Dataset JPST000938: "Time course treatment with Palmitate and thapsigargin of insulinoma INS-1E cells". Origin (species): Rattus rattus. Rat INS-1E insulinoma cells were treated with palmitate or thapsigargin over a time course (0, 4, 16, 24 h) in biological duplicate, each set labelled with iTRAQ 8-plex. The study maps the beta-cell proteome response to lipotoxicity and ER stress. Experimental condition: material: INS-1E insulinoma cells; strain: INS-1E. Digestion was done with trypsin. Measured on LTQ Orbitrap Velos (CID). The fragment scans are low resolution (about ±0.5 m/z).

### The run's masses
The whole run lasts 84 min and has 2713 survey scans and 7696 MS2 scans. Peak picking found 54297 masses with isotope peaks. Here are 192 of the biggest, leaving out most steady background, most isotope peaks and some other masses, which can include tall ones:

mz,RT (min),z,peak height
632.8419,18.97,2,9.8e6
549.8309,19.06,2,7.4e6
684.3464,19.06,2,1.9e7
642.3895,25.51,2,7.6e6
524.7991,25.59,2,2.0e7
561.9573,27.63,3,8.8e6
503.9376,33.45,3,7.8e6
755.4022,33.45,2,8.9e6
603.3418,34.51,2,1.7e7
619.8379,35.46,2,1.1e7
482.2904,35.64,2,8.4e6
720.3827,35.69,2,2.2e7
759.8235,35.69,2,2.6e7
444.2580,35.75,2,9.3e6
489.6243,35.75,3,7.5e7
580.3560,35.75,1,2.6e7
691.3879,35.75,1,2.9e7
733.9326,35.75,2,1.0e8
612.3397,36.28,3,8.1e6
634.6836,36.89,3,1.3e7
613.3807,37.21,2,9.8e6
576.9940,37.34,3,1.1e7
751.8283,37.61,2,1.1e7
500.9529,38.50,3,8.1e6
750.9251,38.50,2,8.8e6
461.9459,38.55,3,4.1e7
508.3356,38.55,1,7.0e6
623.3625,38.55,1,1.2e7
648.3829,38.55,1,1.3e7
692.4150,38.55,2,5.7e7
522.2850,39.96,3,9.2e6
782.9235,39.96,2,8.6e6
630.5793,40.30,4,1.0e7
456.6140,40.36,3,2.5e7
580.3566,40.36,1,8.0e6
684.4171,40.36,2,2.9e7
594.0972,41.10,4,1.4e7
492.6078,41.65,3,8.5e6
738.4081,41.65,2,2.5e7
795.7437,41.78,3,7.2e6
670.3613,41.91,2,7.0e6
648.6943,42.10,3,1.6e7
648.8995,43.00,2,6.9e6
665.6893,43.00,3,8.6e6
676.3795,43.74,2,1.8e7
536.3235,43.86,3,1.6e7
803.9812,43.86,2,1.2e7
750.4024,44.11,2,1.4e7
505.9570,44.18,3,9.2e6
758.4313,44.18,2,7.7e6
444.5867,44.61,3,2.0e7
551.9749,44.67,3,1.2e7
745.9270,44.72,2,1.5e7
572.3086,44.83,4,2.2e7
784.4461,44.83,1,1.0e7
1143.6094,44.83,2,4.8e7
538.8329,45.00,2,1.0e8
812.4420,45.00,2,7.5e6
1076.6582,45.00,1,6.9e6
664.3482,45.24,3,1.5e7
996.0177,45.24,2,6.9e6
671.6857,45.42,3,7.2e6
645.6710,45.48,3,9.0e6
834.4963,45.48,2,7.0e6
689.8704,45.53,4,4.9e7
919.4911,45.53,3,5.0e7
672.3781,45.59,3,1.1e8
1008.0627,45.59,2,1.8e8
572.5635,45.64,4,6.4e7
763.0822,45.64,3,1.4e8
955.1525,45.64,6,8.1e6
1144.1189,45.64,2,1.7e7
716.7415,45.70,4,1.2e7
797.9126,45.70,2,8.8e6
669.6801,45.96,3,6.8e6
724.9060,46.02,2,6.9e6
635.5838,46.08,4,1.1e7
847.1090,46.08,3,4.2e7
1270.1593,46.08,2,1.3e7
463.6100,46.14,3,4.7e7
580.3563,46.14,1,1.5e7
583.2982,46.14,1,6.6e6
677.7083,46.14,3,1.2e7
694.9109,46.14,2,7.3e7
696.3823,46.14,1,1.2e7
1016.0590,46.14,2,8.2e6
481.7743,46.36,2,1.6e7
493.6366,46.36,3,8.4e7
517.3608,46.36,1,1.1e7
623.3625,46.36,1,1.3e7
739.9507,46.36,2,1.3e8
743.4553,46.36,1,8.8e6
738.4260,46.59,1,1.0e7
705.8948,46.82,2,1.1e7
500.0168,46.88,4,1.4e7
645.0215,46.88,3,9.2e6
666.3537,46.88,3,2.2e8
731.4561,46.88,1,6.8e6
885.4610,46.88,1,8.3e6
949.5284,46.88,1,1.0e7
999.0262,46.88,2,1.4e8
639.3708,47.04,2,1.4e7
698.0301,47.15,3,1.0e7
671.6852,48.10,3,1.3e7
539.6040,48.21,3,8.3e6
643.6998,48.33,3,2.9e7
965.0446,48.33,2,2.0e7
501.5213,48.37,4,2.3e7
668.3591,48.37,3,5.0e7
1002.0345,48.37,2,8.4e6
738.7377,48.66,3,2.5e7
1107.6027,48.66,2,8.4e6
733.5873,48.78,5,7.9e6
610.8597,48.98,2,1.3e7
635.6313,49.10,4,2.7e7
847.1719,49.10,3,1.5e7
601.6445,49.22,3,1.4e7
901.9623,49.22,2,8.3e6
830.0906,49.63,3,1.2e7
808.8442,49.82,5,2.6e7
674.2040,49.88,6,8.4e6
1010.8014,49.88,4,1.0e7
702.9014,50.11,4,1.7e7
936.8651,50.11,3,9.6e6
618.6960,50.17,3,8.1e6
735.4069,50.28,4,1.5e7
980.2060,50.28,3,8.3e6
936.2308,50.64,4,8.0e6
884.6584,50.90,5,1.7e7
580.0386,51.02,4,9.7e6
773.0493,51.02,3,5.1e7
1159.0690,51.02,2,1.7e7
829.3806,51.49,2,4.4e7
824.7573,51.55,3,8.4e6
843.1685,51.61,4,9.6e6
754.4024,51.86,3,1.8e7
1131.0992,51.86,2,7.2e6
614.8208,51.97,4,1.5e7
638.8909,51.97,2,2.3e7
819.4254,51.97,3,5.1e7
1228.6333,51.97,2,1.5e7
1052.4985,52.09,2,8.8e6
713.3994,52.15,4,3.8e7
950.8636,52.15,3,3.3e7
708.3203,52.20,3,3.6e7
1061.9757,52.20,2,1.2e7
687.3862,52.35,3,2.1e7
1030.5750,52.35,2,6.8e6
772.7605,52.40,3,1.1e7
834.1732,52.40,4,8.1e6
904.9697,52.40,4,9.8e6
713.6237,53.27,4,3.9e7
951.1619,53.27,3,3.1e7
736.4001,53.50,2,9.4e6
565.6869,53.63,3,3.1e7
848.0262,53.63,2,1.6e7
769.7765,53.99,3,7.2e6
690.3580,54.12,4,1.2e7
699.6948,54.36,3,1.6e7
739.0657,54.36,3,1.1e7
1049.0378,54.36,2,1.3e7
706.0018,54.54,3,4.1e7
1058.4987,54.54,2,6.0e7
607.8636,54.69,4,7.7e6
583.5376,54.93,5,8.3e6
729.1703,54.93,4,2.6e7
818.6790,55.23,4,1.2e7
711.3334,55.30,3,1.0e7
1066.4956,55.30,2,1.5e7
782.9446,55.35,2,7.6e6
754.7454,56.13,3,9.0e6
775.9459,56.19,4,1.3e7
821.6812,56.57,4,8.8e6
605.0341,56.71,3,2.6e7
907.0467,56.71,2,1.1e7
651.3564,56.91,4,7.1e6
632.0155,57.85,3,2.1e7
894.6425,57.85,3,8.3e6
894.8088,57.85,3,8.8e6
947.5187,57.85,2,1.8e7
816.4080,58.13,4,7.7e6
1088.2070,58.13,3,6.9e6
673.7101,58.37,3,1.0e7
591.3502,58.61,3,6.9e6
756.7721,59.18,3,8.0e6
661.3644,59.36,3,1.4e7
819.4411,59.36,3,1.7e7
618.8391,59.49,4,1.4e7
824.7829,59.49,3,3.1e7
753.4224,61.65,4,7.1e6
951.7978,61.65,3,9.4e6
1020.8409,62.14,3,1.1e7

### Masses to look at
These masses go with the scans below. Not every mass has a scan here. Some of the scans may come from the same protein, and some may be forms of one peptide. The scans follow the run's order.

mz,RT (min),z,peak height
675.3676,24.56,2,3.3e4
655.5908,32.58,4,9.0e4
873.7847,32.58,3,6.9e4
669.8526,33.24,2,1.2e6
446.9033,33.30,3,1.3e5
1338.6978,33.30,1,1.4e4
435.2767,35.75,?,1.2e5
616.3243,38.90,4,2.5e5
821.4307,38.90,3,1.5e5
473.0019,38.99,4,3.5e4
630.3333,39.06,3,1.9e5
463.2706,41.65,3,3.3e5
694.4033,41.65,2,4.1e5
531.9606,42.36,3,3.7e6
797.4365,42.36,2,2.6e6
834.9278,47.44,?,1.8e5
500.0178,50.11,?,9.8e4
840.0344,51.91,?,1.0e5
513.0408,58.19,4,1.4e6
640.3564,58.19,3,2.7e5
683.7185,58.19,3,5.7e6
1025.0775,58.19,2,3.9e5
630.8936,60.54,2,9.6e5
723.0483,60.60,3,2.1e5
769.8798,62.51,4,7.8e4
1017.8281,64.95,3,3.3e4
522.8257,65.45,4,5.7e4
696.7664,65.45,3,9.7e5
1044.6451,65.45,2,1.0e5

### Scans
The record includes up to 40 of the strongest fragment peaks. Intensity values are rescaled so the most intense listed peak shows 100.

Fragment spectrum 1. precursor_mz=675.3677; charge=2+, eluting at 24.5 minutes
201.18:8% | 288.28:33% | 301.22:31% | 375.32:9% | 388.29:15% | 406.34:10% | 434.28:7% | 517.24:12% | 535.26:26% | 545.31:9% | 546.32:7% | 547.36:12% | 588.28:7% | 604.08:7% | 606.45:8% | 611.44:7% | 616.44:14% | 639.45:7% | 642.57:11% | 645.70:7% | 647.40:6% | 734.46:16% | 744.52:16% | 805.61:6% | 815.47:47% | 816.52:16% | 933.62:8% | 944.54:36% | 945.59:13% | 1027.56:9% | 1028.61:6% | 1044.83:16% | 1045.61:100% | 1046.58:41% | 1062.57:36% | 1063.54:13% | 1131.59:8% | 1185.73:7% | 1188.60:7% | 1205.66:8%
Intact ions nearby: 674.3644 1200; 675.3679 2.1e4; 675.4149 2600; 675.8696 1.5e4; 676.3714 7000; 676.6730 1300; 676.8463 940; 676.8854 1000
Top hit: (itraq8)-TEAQAQELR
P(correct): 99%
Alternative assignments: none in contention
Annotated peaks: y2+ at 288.28, b1+ at 406.34, b2-H2O+ at 517.24, b2+ at 535.26, y4+ at 545.31, b3-H2O+ at 588.28, b3+ at 606.45, y5+ at 616.44, b4+ at 734.46, y6+ at 744.52, b5+ at 805.61, y7+ at 815.47, y7+ iso1 at 816.52, b6+ at 933.62, y8+ at 944.54, y8+ iso1 at 945.59, b7-NH3+ at 1045.61, b7-NH3+ iso1 at 1046.58, b7+ at 1062.57, b7+ iso1 at 1063.54

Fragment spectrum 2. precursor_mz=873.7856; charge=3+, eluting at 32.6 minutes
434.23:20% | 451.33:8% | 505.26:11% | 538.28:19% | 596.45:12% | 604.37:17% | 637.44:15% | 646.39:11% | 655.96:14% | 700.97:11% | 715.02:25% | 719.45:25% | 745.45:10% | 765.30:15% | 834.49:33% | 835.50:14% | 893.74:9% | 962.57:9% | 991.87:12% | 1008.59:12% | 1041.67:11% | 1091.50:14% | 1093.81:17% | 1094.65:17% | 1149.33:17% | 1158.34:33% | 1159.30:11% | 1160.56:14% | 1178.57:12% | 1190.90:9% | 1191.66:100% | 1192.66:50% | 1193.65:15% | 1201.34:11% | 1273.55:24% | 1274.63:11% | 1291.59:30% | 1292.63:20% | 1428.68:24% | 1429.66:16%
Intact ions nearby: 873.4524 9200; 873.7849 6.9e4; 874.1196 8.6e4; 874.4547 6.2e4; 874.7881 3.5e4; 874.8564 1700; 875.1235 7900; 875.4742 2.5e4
Top hit: (itraq8)-EAVDDQESLHPSNQQVSK(itraq8)
P(correct): 99%
Alternative assignments: none in contention
Annotated peaks: b1+ at 434.23, y1+ at 451.33, b2+ at 505.26, y2+ at 538.28, b3+ at 604.37, y3+ at 637.44, b9++ at 646.39, y9-H2O++ at 655.96, b10++ at 715.02, b4+ at 719.45, y11++ or y4+ at 765.30, b5+ at 834.49, b5+ iso1 at 835.50, y13++ at 893.74, b6+ at 962.57, b15++ at 991.87, y15++ at 1008.59, b16++ at 1041.67, b7+ at 1091.50, y17++ at 1093.81, y7+ at 1094.65, b8-H2O+ at 1160.56, b8+ at 1178.57, y8+ at 1191.66, y8+ iso1 at 1192.66, b9+ at 1291.59, b9+ iso1 at 1292.63, b10+ at 1428.68, b10+ iso1 at 1429.66

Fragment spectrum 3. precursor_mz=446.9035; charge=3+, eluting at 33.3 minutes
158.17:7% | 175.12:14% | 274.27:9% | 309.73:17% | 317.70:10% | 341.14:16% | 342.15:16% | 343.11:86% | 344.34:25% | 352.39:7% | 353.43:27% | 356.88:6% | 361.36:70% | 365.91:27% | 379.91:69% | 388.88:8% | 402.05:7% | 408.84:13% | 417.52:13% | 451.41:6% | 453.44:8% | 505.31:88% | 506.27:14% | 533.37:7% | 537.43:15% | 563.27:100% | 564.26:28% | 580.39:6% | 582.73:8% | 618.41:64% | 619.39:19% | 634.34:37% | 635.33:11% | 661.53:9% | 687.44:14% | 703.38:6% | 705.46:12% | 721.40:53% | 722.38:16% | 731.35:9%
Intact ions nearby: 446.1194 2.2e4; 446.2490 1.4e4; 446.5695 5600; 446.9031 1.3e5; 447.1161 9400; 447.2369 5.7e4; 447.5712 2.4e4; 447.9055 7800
Top hit: (itraq8)-EALSAEC(cam)VR
P(correct): 99%
Alternative assignments: none in contention
Annotated peaks: y1-NH3+ at 158.17, y1+ at 175.12, y2+ at 274.27, y5++ at 317.70, y6-H2O++ at 352.39, b4++ at 353.43, y6++ at 361.36, b5-H2O++ at 379.91, b5++ at 388.88, y7-H2O++ at 408.84, y8++ or b6++ at 453.44, b2+ at 505.31, b2+ iso1 at 506.27, b7++ at 533.37, y4+ at 563.27, y4+ iso1 at 564.26, b8++ at 582.73, b3+ at 618.41, b3+ iso1 at 619.39, y5+ at 634.34, y5+ iso1 at 635.33, b4-H2O+ at 687.44, y6-H2O+ at 703.38, b4+ at 705.46, y6+ at 721.40, y6+ iso1 at 722.38

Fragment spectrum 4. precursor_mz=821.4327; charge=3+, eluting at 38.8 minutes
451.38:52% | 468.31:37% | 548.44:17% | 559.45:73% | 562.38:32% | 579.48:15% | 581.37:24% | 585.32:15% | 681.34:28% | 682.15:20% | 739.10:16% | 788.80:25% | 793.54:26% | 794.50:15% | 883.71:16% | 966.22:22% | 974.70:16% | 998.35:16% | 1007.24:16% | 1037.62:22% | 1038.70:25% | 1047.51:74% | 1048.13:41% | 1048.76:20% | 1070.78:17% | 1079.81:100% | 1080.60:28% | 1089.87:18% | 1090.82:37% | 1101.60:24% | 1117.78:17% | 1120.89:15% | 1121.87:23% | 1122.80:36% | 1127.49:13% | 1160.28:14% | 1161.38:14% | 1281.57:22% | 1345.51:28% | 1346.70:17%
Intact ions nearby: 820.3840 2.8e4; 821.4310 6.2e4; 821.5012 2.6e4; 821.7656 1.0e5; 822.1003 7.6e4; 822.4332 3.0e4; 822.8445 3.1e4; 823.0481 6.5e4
Top hit: (itraq8)-YLM(ox)EEDEDAYK(itraq8)K(itraq8)
P(correct): 99%
Alternative assignments: none in contention
Annotated peaks: y1+ at 451.38, b1+ at 468.31, y4++ at 559.45, b2+ at 581.37, y6++ at 681.34, y7++ at 739.10, y2+ at 883.71, y11++ at 998.35, b6+ at 1101.60, y4+ at 1117.78, b8+ at 1345.51, b8+ iso1 at 1346.70

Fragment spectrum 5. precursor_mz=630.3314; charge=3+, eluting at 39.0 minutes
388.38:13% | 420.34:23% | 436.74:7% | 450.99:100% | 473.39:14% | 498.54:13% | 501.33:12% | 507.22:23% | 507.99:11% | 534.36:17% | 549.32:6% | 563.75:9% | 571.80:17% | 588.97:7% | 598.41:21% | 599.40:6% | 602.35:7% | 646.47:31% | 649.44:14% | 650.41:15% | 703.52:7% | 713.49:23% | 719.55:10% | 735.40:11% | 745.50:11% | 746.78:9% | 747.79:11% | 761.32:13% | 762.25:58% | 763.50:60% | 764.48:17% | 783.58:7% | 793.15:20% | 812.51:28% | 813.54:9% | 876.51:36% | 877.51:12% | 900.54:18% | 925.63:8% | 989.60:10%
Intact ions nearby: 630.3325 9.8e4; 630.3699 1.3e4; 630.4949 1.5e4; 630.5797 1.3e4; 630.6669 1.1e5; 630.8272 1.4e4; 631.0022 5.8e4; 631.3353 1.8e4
Top hit: (itraq8)-DETIHIYDM(ox)K(itraq8)
P(correct): 90%
Alternative assignments: none in contention
Annotated peaks: b1+ at 420.34, b5++ at 450.99, b6-H2O++ at 498.54, b6++ at 507.22, b2+ at 549.32, y6++ at 563.75, b7++ at 588.97, y2+ at 598.41, y2+ iso1 at 599.40, b8++ at 646.47, b3+ at 650.41, y3+ at 713.49, y9++ or a4+ at 735.40, b4-H2O+ at 745.50, b4+ at 763.50, b4+ iso1 at 764.48, y4+ at 876.51, y4+ iso1 at 877.51, b5+ at 900.54, y5+ at 989.60

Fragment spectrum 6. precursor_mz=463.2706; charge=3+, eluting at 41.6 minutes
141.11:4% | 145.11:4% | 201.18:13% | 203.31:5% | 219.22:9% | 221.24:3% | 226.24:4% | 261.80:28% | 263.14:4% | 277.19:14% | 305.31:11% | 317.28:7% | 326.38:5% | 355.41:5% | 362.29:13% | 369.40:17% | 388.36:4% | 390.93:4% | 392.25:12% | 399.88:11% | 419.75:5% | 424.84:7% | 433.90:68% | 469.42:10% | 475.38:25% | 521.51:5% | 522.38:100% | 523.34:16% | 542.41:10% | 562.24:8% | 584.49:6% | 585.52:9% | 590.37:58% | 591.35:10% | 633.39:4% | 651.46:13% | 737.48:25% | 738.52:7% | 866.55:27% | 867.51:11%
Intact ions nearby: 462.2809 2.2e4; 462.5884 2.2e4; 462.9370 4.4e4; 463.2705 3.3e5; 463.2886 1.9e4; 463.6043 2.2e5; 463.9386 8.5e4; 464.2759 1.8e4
Top hit: (itraq8)-GLDFEAK(itraq8)
P(correct): 99%
Alternative assignments: none in contention
Annotated peaks: y1++ at 226.24, y2++ at 261.80, y3++ at 326.38, b1+ at 362.29, b4++ at 369.40, y4-H2O++ at 390.93, y4++ at 399.88, b5-H2O++ at 424.84, b5++ at 433.90, b6++ at 469.42, b2+ at 475.38, y2+ at 522.38, y2+ iso1 at 523.34, b3+ at 590.37, b3+ iso1 at 591.35, y3-H2O+ at 633.39, y3+ at 651.46, b4+ at 737.48, b4+ iso1 at 738.52, b5+ at 866.55, b5+ iso1 at 867.51

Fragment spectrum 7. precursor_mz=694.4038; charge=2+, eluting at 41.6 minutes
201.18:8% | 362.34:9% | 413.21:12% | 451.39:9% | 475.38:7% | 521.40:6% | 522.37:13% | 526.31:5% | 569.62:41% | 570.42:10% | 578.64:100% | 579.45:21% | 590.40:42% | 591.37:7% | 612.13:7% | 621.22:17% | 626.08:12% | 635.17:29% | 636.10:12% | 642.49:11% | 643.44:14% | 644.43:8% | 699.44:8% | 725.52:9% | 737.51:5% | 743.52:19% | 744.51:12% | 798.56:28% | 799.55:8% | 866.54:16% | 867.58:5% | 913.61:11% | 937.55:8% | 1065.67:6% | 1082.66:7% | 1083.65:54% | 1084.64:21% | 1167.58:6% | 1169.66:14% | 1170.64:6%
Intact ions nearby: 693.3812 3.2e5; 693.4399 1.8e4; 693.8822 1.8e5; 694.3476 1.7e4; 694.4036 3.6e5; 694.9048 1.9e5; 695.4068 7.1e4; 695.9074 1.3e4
Same neutral mass as scan 6, at another charge and at about the same time. Recurring here: that scan's b1+, b2+, b3+, b4+, b5+ and y2+.
Top hit: (itraq8)-GLDFEAK(itraq8)
P(correct): 99%
Alternative assignments: none in contention
Annotated peaks: b1+ at 362.34, y1+ at 451.39, b2+ at 475.38, y2+ at 522.37, b3+ at 590.40, b3+ iso1 at 591.37, b4+ at 737.51, y4+ at 798.56, y4+ iso1 at 799.55, b5+ at 866.54, b5+ iso1 at 867.58, y5+ at 913.61, b6+ at 937.55

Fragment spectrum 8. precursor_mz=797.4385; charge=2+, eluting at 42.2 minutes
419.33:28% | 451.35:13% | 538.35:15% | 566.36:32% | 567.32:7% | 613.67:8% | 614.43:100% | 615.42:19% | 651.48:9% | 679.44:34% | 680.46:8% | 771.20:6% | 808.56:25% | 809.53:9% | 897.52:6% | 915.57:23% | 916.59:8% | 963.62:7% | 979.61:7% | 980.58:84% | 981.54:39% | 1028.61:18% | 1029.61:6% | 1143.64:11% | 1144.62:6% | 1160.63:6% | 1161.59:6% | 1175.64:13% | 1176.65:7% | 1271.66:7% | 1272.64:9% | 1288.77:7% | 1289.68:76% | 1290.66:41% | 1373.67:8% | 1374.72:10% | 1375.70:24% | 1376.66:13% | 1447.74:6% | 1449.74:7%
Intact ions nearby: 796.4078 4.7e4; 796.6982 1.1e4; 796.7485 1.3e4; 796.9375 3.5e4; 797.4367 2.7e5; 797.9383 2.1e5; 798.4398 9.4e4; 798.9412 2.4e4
Top hit: (itraq8)-NFIEGDYK(itraq8)
P(correct): 99%
Alternative assignments: none in contention
Annotated peaks: b1+ at 419.33, y1+ at 451.35, a2+ at 538.35, b2+ at 566.36, b2+ iso1 at 567.32, y2+ at 614.43, y2+ iso1 at 615.42, a3+ at 651.48, b3+ at 679.44, b3+ iso1 at 680.46, b4+ at 808.56, b4+ iso1 at 809.53, y5-H2O+ at 897.52, y5+ at 915.57, y5+ iso1 at 916.59, b6-NH3+ at 963.62, b6+ at 980.58, b6+ iso1 at 981.54, y6+ at 1028.61, y6+ iso1 at 1029.61, b7+ at 1143.64, b7+ iso1 at 1144.62, y7+ at 1175.64, y7+ iso1 at 1176.65

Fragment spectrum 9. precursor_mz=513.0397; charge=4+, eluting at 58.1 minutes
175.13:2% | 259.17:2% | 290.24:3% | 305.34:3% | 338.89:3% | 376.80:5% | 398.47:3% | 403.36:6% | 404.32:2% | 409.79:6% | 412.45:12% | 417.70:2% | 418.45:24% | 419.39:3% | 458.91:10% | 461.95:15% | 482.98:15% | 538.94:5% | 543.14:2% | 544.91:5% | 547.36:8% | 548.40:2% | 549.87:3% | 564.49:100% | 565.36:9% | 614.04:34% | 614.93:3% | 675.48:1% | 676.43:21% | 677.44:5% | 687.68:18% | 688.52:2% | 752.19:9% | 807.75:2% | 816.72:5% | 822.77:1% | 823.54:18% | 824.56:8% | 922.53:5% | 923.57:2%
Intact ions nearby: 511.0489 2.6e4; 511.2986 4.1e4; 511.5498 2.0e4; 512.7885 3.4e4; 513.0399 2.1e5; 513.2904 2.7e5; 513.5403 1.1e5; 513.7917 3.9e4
Top hit: (itraq8)-IEEFVYEK(itraq8)LDR
P(correct): 99%
Alternative assignments: none in contention
Annotated peaks: y1+ at 175.13, y2+ at 290.24, y3+ at 403.36, y3+ iso1 at 404.32, b4++ at 412.45, b1+ or y4++ at 418.45, y8+++ at 458.91, b5++ at 461.95, y5++ at 482.98, b2+ at 547.36, b2+ iso1 at 548.40, y6++ at 564.49, y7++ at 614.04, b3+ at 676.43, b3+ iso1 at 677.44, y8++ at 687.68, y9++ at 752.19, y10++ at 816.72, b4+ at 823.54, b4+ iso1 at 824.56, b5+ at 922.53, b5+ iso1 at 923.57

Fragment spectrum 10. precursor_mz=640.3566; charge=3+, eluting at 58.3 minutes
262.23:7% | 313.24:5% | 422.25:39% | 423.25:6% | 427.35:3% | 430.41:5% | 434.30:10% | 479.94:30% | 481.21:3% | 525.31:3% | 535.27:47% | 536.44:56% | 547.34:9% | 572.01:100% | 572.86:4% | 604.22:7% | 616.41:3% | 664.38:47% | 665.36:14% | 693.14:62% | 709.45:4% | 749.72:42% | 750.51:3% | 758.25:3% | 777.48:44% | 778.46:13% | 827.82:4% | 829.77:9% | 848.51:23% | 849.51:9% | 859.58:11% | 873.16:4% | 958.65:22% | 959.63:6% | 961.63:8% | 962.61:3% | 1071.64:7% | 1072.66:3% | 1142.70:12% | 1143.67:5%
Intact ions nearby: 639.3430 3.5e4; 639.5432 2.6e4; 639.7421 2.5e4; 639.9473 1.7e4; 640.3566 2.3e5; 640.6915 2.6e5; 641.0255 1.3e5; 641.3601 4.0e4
Top hit: (itraq8)-ELSGPAVLAIELC(cam)SR
P(correct): 99%
Alternative assignments: none in contention
Annotated peaks: y2+ at 262.23, y3+ at 422.25, y3+ iso1 at 423.25, b1+ at 434.30, b7++ at 479.94, y8++ at 481.21, y4+ at 535.27, b8++ at 536.44, b2+ at 547.34, b9++ at 572.01, b3-H2O+ at 616.41, y5+ at 664.38, y5+ iso1 at 665.36, b11++ at 693.14, b12++ at 749.72, y6+ at 777.48, y6+ iso1 at 778.46, b13++ at 829.77, y7+ at 848.51, y7+ iso1 at 849.51, b6+ at 859.58, b14++ at 873.16, b7+ at 958.65, b7+ iso1 at 959.63, y8+ at 961.63, y8+ iso1 at 962.61, b8+ at 1071.64, b8+ iso1 at 1072.66, b9+ at 1142.70, b9+ iso1 at 1143.67

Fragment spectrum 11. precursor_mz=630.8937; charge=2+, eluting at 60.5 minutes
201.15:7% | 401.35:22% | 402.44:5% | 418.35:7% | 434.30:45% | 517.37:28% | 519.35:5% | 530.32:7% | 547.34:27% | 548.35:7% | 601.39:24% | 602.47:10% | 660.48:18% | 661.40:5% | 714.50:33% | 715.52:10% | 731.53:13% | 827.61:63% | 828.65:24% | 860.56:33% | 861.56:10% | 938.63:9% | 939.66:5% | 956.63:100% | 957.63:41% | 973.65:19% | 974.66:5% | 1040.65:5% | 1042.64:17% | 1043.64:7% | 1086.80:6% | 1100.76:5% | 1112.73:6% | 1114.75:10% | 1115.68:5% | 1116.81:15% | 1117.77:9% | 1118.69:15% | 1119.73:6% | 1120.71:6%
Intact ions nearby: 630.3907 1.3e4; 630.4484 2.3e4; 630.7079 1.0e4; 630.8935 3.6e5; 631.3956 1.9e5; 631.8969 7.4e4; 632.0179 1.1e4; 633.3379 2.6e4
Top hit: (itraq8)-ELLAELLR
P(correct): 99%
Alternative assignments: none in contention
Annotated peaks: y3+ at 401.35, y3+ iso1 at 402.44, b1+ at 434.30, a2+ at 519.35, b2+ at 547.34, b2+ iso1 at 548.35, y5+ at 601.39, y5+ iso1 at 602.47, b3+ at 660.48, b3+ iso1 at 661.40, y6+ at 714.50, y6+ iso1 at 715.52, b4+ at 731.53, y7+ at 827.61, y7+ iso1 at 828.65, b5+ at 860.56, b5+ iso1 at 861.56, b6+ at 973.65, b6+ iso1 at 974.66, b7+ at 1086.80

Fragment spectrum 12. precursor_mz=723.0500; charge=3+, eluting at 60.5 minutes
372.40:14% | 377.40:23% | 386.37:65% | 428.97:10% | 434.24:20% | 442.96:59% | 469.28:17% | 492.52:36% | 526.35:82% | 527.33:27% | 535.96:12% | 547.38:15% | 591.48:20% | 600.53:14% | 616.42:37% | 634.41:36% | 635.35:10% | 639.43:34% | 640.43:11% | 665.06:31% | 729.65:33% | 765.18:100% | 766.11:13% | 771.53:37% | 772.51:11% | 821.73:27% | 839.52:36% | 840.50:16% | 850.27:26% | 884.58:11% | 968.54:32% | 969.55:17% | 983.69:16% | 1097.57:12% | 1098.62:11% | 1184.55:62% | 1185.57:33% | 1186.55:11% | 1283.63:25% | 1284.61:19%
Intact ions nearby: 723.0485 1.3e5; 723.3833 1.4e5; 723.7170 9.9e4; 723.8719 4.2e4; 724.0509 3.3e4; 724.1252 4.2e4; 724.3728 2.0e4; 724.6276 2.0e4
Top hit: (itraq8)-ELSHLVSEEEALGFFR
P(correct): 99%
Alternative assignments: none in contention
Annotated peaks: b4++ at 386.37, b1+ at 434.24, b5++ at 442.96, y3+ at 469.28, b6++ at 492.52, y4+ at 526.35, y4+ iso1 at 527.33, b7++ at 535.96, b2+ at 547.38, b8-H2O++ at 591.48, b8++ at 600.53, b3-H2O+ at 616.42, b3+ at 634.41, b3+ iso1 at 635.35, y5+ at 639.43, y5+ iso1 at 640.43, b9++ at 665.06, b10++ at 729.65, b11++ at 765.18, b4+ at 771.53, b4+ iso1 at 772.51, b12++ at 821.73, y7+ at 839.52, y7+ iso1 at 840.50, b13++ at 850.27, b5+ at 884.58, y8+ at 968.54, y8+ iso1 at 969.55, b6+ at 983.69, y9+ at 1097.57, y10+ at 1184.55, y10+ iso1 at 1185.57, y11+ at 1283.63, y11+ iso1 at 1284.61

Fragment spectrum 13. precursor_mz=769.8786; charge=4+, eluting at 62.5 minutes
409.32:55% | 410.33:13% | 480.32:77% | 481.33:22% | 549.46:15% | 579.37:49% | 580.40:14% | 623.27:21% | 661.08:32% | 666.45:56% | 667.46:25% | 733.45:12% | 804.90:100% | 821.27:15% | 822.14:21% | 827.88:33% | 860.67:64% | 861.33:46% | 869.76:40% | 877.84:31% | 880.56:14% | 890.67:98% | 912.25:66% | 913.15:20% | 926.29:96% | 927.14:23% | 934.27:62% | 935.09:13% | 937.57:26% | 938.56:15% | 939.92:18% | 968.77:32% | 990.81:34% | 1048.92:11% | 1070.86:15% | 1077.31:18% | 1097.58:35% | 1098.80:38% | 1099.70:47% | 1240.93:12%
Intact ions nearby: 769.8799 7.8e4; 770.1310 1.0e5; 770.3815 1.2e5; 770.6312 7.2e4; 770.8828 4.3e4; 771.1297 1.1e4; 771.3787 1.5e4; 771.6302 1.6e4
Top hit: (itraq8)-ADQELLM(ox)YSH(ox)DNIIC(cam)GITSVAFSR
P(correct): 35%
Alternative assignments: none in contention
Annotated peaks: y3+ at 409.32, y3+ iso1 at 410.33, y4+ at 480.32, y4+ iso1 at 481.33, y10++ at 549.46, y5+ at 579.37, y5+ iso1 at 580.40, y6+ at 666.45, y6+ iso1 at 667.46, b12++ at 877.84, y8+ at 880.56, b13++ at 934.27, y9+ at 937.57, y9+ iso1 at 938.56, b14++ at 990.81, b15++ at 1070.86, y10+ at 1097.58, b19-H2O++ at 1240.93

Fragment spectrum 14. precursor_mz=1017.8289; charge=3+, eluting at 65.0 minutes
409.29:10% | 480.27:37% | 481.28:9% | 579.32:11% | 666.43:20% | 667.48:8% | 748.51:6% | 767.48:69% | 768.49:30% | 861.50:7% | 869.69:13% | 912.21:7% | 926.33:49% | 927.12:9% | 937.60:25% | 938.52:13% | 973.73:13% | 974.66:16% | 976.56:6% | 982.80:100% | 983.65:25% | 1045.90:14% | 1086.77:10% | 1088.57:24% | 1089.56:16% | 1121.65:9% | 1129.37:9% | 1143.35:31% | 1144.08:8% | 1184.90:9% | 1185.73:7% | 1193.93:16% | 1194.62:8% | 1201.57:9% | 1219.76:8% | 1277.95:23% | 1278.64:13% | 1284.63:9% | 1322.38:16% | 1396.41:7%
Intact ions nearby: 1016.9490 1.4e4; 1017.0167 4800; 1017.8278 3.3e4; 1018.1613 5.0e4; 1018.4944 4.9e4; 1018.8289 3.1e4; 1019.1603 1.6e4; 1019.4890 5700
Top hit: (itraq8)-ADQELLM(ox)YSHDNIIC(triox)GITSVAFSR
P(correct): 85%
Alternative assignments: none in contention
Annotated peaks: y3+ at 409.29, y4+ at 480.27, y4+ iso1 at 481.28, y5+ at 579.32, y6+ at 666.43, y6+ iso1 at 667.48, b4+ at 748.51, y7+ at 767.48, y7+ iso1 at 768.49, b5+ at 861.50, b12++ at 869.69, b13++ at 926.33, y9+ at 937.60, y9+ iso1 at 938.52, b14-H2O++ at 973.73, b6+ at 974.66, b14++ at 982.80, b16++ at 1086.77, y10+ at 1088.57, y10+ iso1 at 1089.56, b7+ at 1121.65, b17++ at 1143.35, b18++ at 1193.93, y11+ at 1201.57, b8+ at 1284.63, b21++ at 1322.38

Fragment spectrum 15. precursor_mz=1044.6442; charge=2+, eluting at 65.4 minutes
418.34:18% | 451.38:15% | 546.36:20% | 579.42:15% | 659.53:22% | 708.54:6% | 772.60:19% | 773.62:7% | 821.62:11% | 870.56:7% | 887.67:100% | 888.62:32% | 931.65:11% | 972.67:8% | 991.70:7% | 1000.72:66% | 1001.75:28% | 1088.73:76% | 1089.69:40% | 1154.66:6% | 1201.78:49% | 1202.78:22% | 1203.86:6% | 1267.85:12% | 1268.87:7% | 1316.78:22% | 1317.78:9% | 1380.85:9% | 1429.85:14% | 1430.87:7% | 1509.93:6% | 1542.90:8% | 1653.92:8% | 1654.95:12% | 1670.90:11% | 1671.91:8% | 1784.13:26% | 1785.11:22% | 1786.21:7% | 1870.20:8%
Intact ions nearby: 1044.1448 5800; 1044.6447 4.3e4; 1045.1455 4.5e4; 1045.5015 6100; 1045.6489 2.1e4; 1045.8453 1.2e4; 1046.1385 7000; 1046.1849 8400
Top hit: (itraq8)-IQLLDLPGIIEGAK(itraq8)
P(correct): 99%
Alternative assignments: none in contention
Annotated peaks: b1+ at 418.34, y1+ at 451.38, b2+ at 546.36, y3+ at 579.42, b3+ at 659.53, y4+ at 708.54, b4+ at 772.60, b4+ iso1 at 773.62, y5+ at 821.62, b5-NH3+ at 870.56, b5+ at 887.67, b5+ iso1 at 888.62, a6+ at 972.67, y7+ at 991.70, b6+ at 1000.72, b6+ iso1 at 1001.75, y8+ at 1088.73, y8+ iso1 at 1089.69, b8+ at 1154.66, y9+ at 1201.78, y9+ iso1 at 1202.78, b9+ at 1267.85, b9+ iso1 at 1268.87, y10+ at 1316.78, y10+ iso1 at 1317.78, b10+ at 1380.85, y11+ at 1429.85, y11+ iso1 at 1430.87, b11+ at 1509.93, y12+ at 1542.90, y13-NH3+ at 1653.92, y13+ at 1670.90, y13+ iso1 at 1671.91

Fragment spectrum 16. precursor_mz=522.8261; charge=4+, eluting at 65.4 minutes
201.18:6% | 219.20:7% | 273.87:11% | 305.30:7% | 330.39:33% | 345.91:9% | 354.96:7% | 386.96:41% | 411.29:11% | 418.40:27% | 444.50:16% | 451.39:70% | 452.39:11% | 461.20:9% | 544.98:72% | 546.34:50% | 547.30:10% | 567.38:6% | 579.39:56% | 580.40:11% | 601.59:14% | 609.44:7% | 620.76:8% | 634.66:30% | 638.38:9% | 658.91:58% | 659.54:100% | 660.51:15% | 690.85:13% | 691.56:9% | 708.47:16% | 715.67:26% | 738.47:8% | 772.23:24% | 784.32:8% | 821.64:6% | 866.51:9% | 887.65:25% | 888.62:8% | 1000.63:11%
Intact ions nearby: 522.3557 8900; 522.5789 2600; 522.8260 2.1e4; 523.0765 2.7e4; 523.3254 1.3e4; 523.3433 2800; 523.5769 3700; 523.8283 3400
Same neutral mass as scan 15, at another charge and at about the same time. The peaks in common include scan 15's b2+, b3+, b5+, b6+, y1+, y3+, y4+ and y5+.
Top hit: (itraq8)-IQLLDLPGIIEGAK(itraq8)
P(correct): 99%
Alternative assignments: none in contention
Annotated peaks: b2++ at 273.87, b3++ at 330.39, y4++ at 354.96, b4++ at 386.96, y5++ at 411.29, b1+ at 418.40, b5++ at 444.50, y1+ at 451.39, y1+ iso1 at 452.39, y8++ at 544.98, b2+ at 546.34, b2+ iso1 at 547.30, y3+ at 579.39, y3+ iso1 at 580.40, y9++ at 601.59, b9++ at 634.66, y10++ at 658.91, b3+ at 659.54, b3+ iso1 at 660.51, b10++ at 690.85, y4+ at 708.47, y11++ at 715.67, y12++ at 772.23, b12++ at 784.32, y5+ at 821.64, b5+ at 887.65, b5+ iso1 at 888.62, b6+ at 1000.63

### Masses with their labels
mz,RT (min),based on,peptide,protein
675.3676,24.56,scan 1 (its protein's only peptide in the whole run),(itraq8)-TEAQAQELR,Fyco1 (rests on one peptide)
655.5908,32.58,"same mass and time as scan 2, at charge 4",(itraq8)-EAVDDQESLHPSNQQVSK(itraq8),Chgb
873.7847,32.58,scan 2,(itraq8)-EAVDDQESLHPSNQQVSK(itraq8),Chgb
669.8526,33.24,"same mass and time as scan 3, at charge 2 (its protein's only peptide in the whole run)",(itraq8)-EALSAEC(cam)VR,Yars2 (rests on one peptide)
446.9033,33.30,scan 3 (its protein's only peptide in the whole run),(itraq8)-EALSAEC(cam)VR,Yars2 (rests on one peptide)
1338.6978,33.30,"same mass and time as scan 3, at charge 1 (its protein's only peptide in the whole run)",(itraq8)-EALSAEC(cam)VR,Yars2 (rests on one peptide)
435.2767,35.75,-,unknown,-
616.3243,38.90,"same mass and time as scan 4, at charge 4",(itraq8)-YLM(ox)EEDEDAYK(itraq8)K(itraq8),Rpl5
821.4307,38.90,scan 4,(itraq8)-YLM(ox)EEDEDAYK(itraq8)K(itraq8),Rpl5
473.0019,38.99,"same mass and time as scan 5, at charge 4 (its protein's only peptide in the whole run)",(itraq8)-DETIHIYDM(ox)K(itraq8),Pak1ip1 (rests on one peptide)
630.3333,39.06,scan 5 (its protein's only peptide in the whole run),(itraq8)-DETIHIYDM(ox)K(itraq8),Pak1ip1 (rests on one peptide)
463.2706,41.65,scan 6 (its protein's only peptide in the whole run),(itraq8)-GLDFEAK(itraq8),Cdh1 (rests on one peptide)
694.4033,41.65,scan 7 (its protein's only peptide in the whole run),(itraq8)-GLDFEAK(itraq8),Cdh1 (rests on one peptide)
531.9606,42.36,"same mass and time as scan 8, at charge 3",(itraq8)-NFIEGDYK(itraq8),Sh3glb1
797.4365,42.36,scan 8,(itraq8)-NFIEGDYK(itraq8),Sh3glb1
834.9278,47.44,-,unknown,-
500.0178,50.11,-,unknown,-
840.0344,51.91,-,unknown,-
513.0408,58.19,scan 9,(itraq8)-IEEFVYEK(itraq8)LDR,Sh3glb1
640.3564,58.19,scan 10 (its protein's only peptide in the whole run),(itraq8)-ELSGPAVLAIELC(cam)SR,Pold1 (rests on one peptide)
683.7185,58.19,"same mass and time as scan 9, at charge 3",(itraq8)-IEEFVYEK(itraq8)LDR,Sh3glb1
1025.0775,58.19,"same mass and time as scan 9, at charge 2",(itraq8)-IEEFVYEK(itraq8)LDR,Sh3glb1
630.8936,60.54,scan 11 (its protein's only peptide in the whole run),(itraq8)-ELLAELLR,Tbrg4 (rests on one peptide)
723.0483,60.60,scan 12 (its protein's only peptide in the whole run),(itraq8)-ELSHLVSEEEALGFFR,Pus7l (rests on one peptide)
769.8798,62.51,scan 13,(itraq8)-ADQELLM(ox)YSH(ox)DNIIC(cam)GITSVAFSR (only a guess),"Gnb2, if the peptide is right"
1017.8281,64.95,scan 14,(itraq8)-ADQELLM(ox)YSHDNIIC(triox)GITSVAFSR,Gnb2
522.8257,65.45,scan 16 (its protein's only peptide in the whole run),(itraq8)-IQLLDLPGIIEGAK(itraq8),Drg1 (rests on one peptide)
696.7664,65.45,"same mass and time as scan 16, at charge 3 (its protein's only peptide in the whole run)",(itraq8)-IQLLDLPGIIEGAK(itraq8),Drg1 (rests on one peptide)
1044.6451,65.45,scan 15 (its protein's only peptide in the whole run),(itraq8)-IQLLDLPGIIEGAK(itraq8),Drg1 (rests on one peptide)

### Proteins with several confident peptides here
- Scans 8 and 9: 2 peptides of Endophilin-B1 (Sh3glb1, Q6AYE2, Rattus norvegicus). These scans cover residues 75-85 and 149-156 of its 365 residues.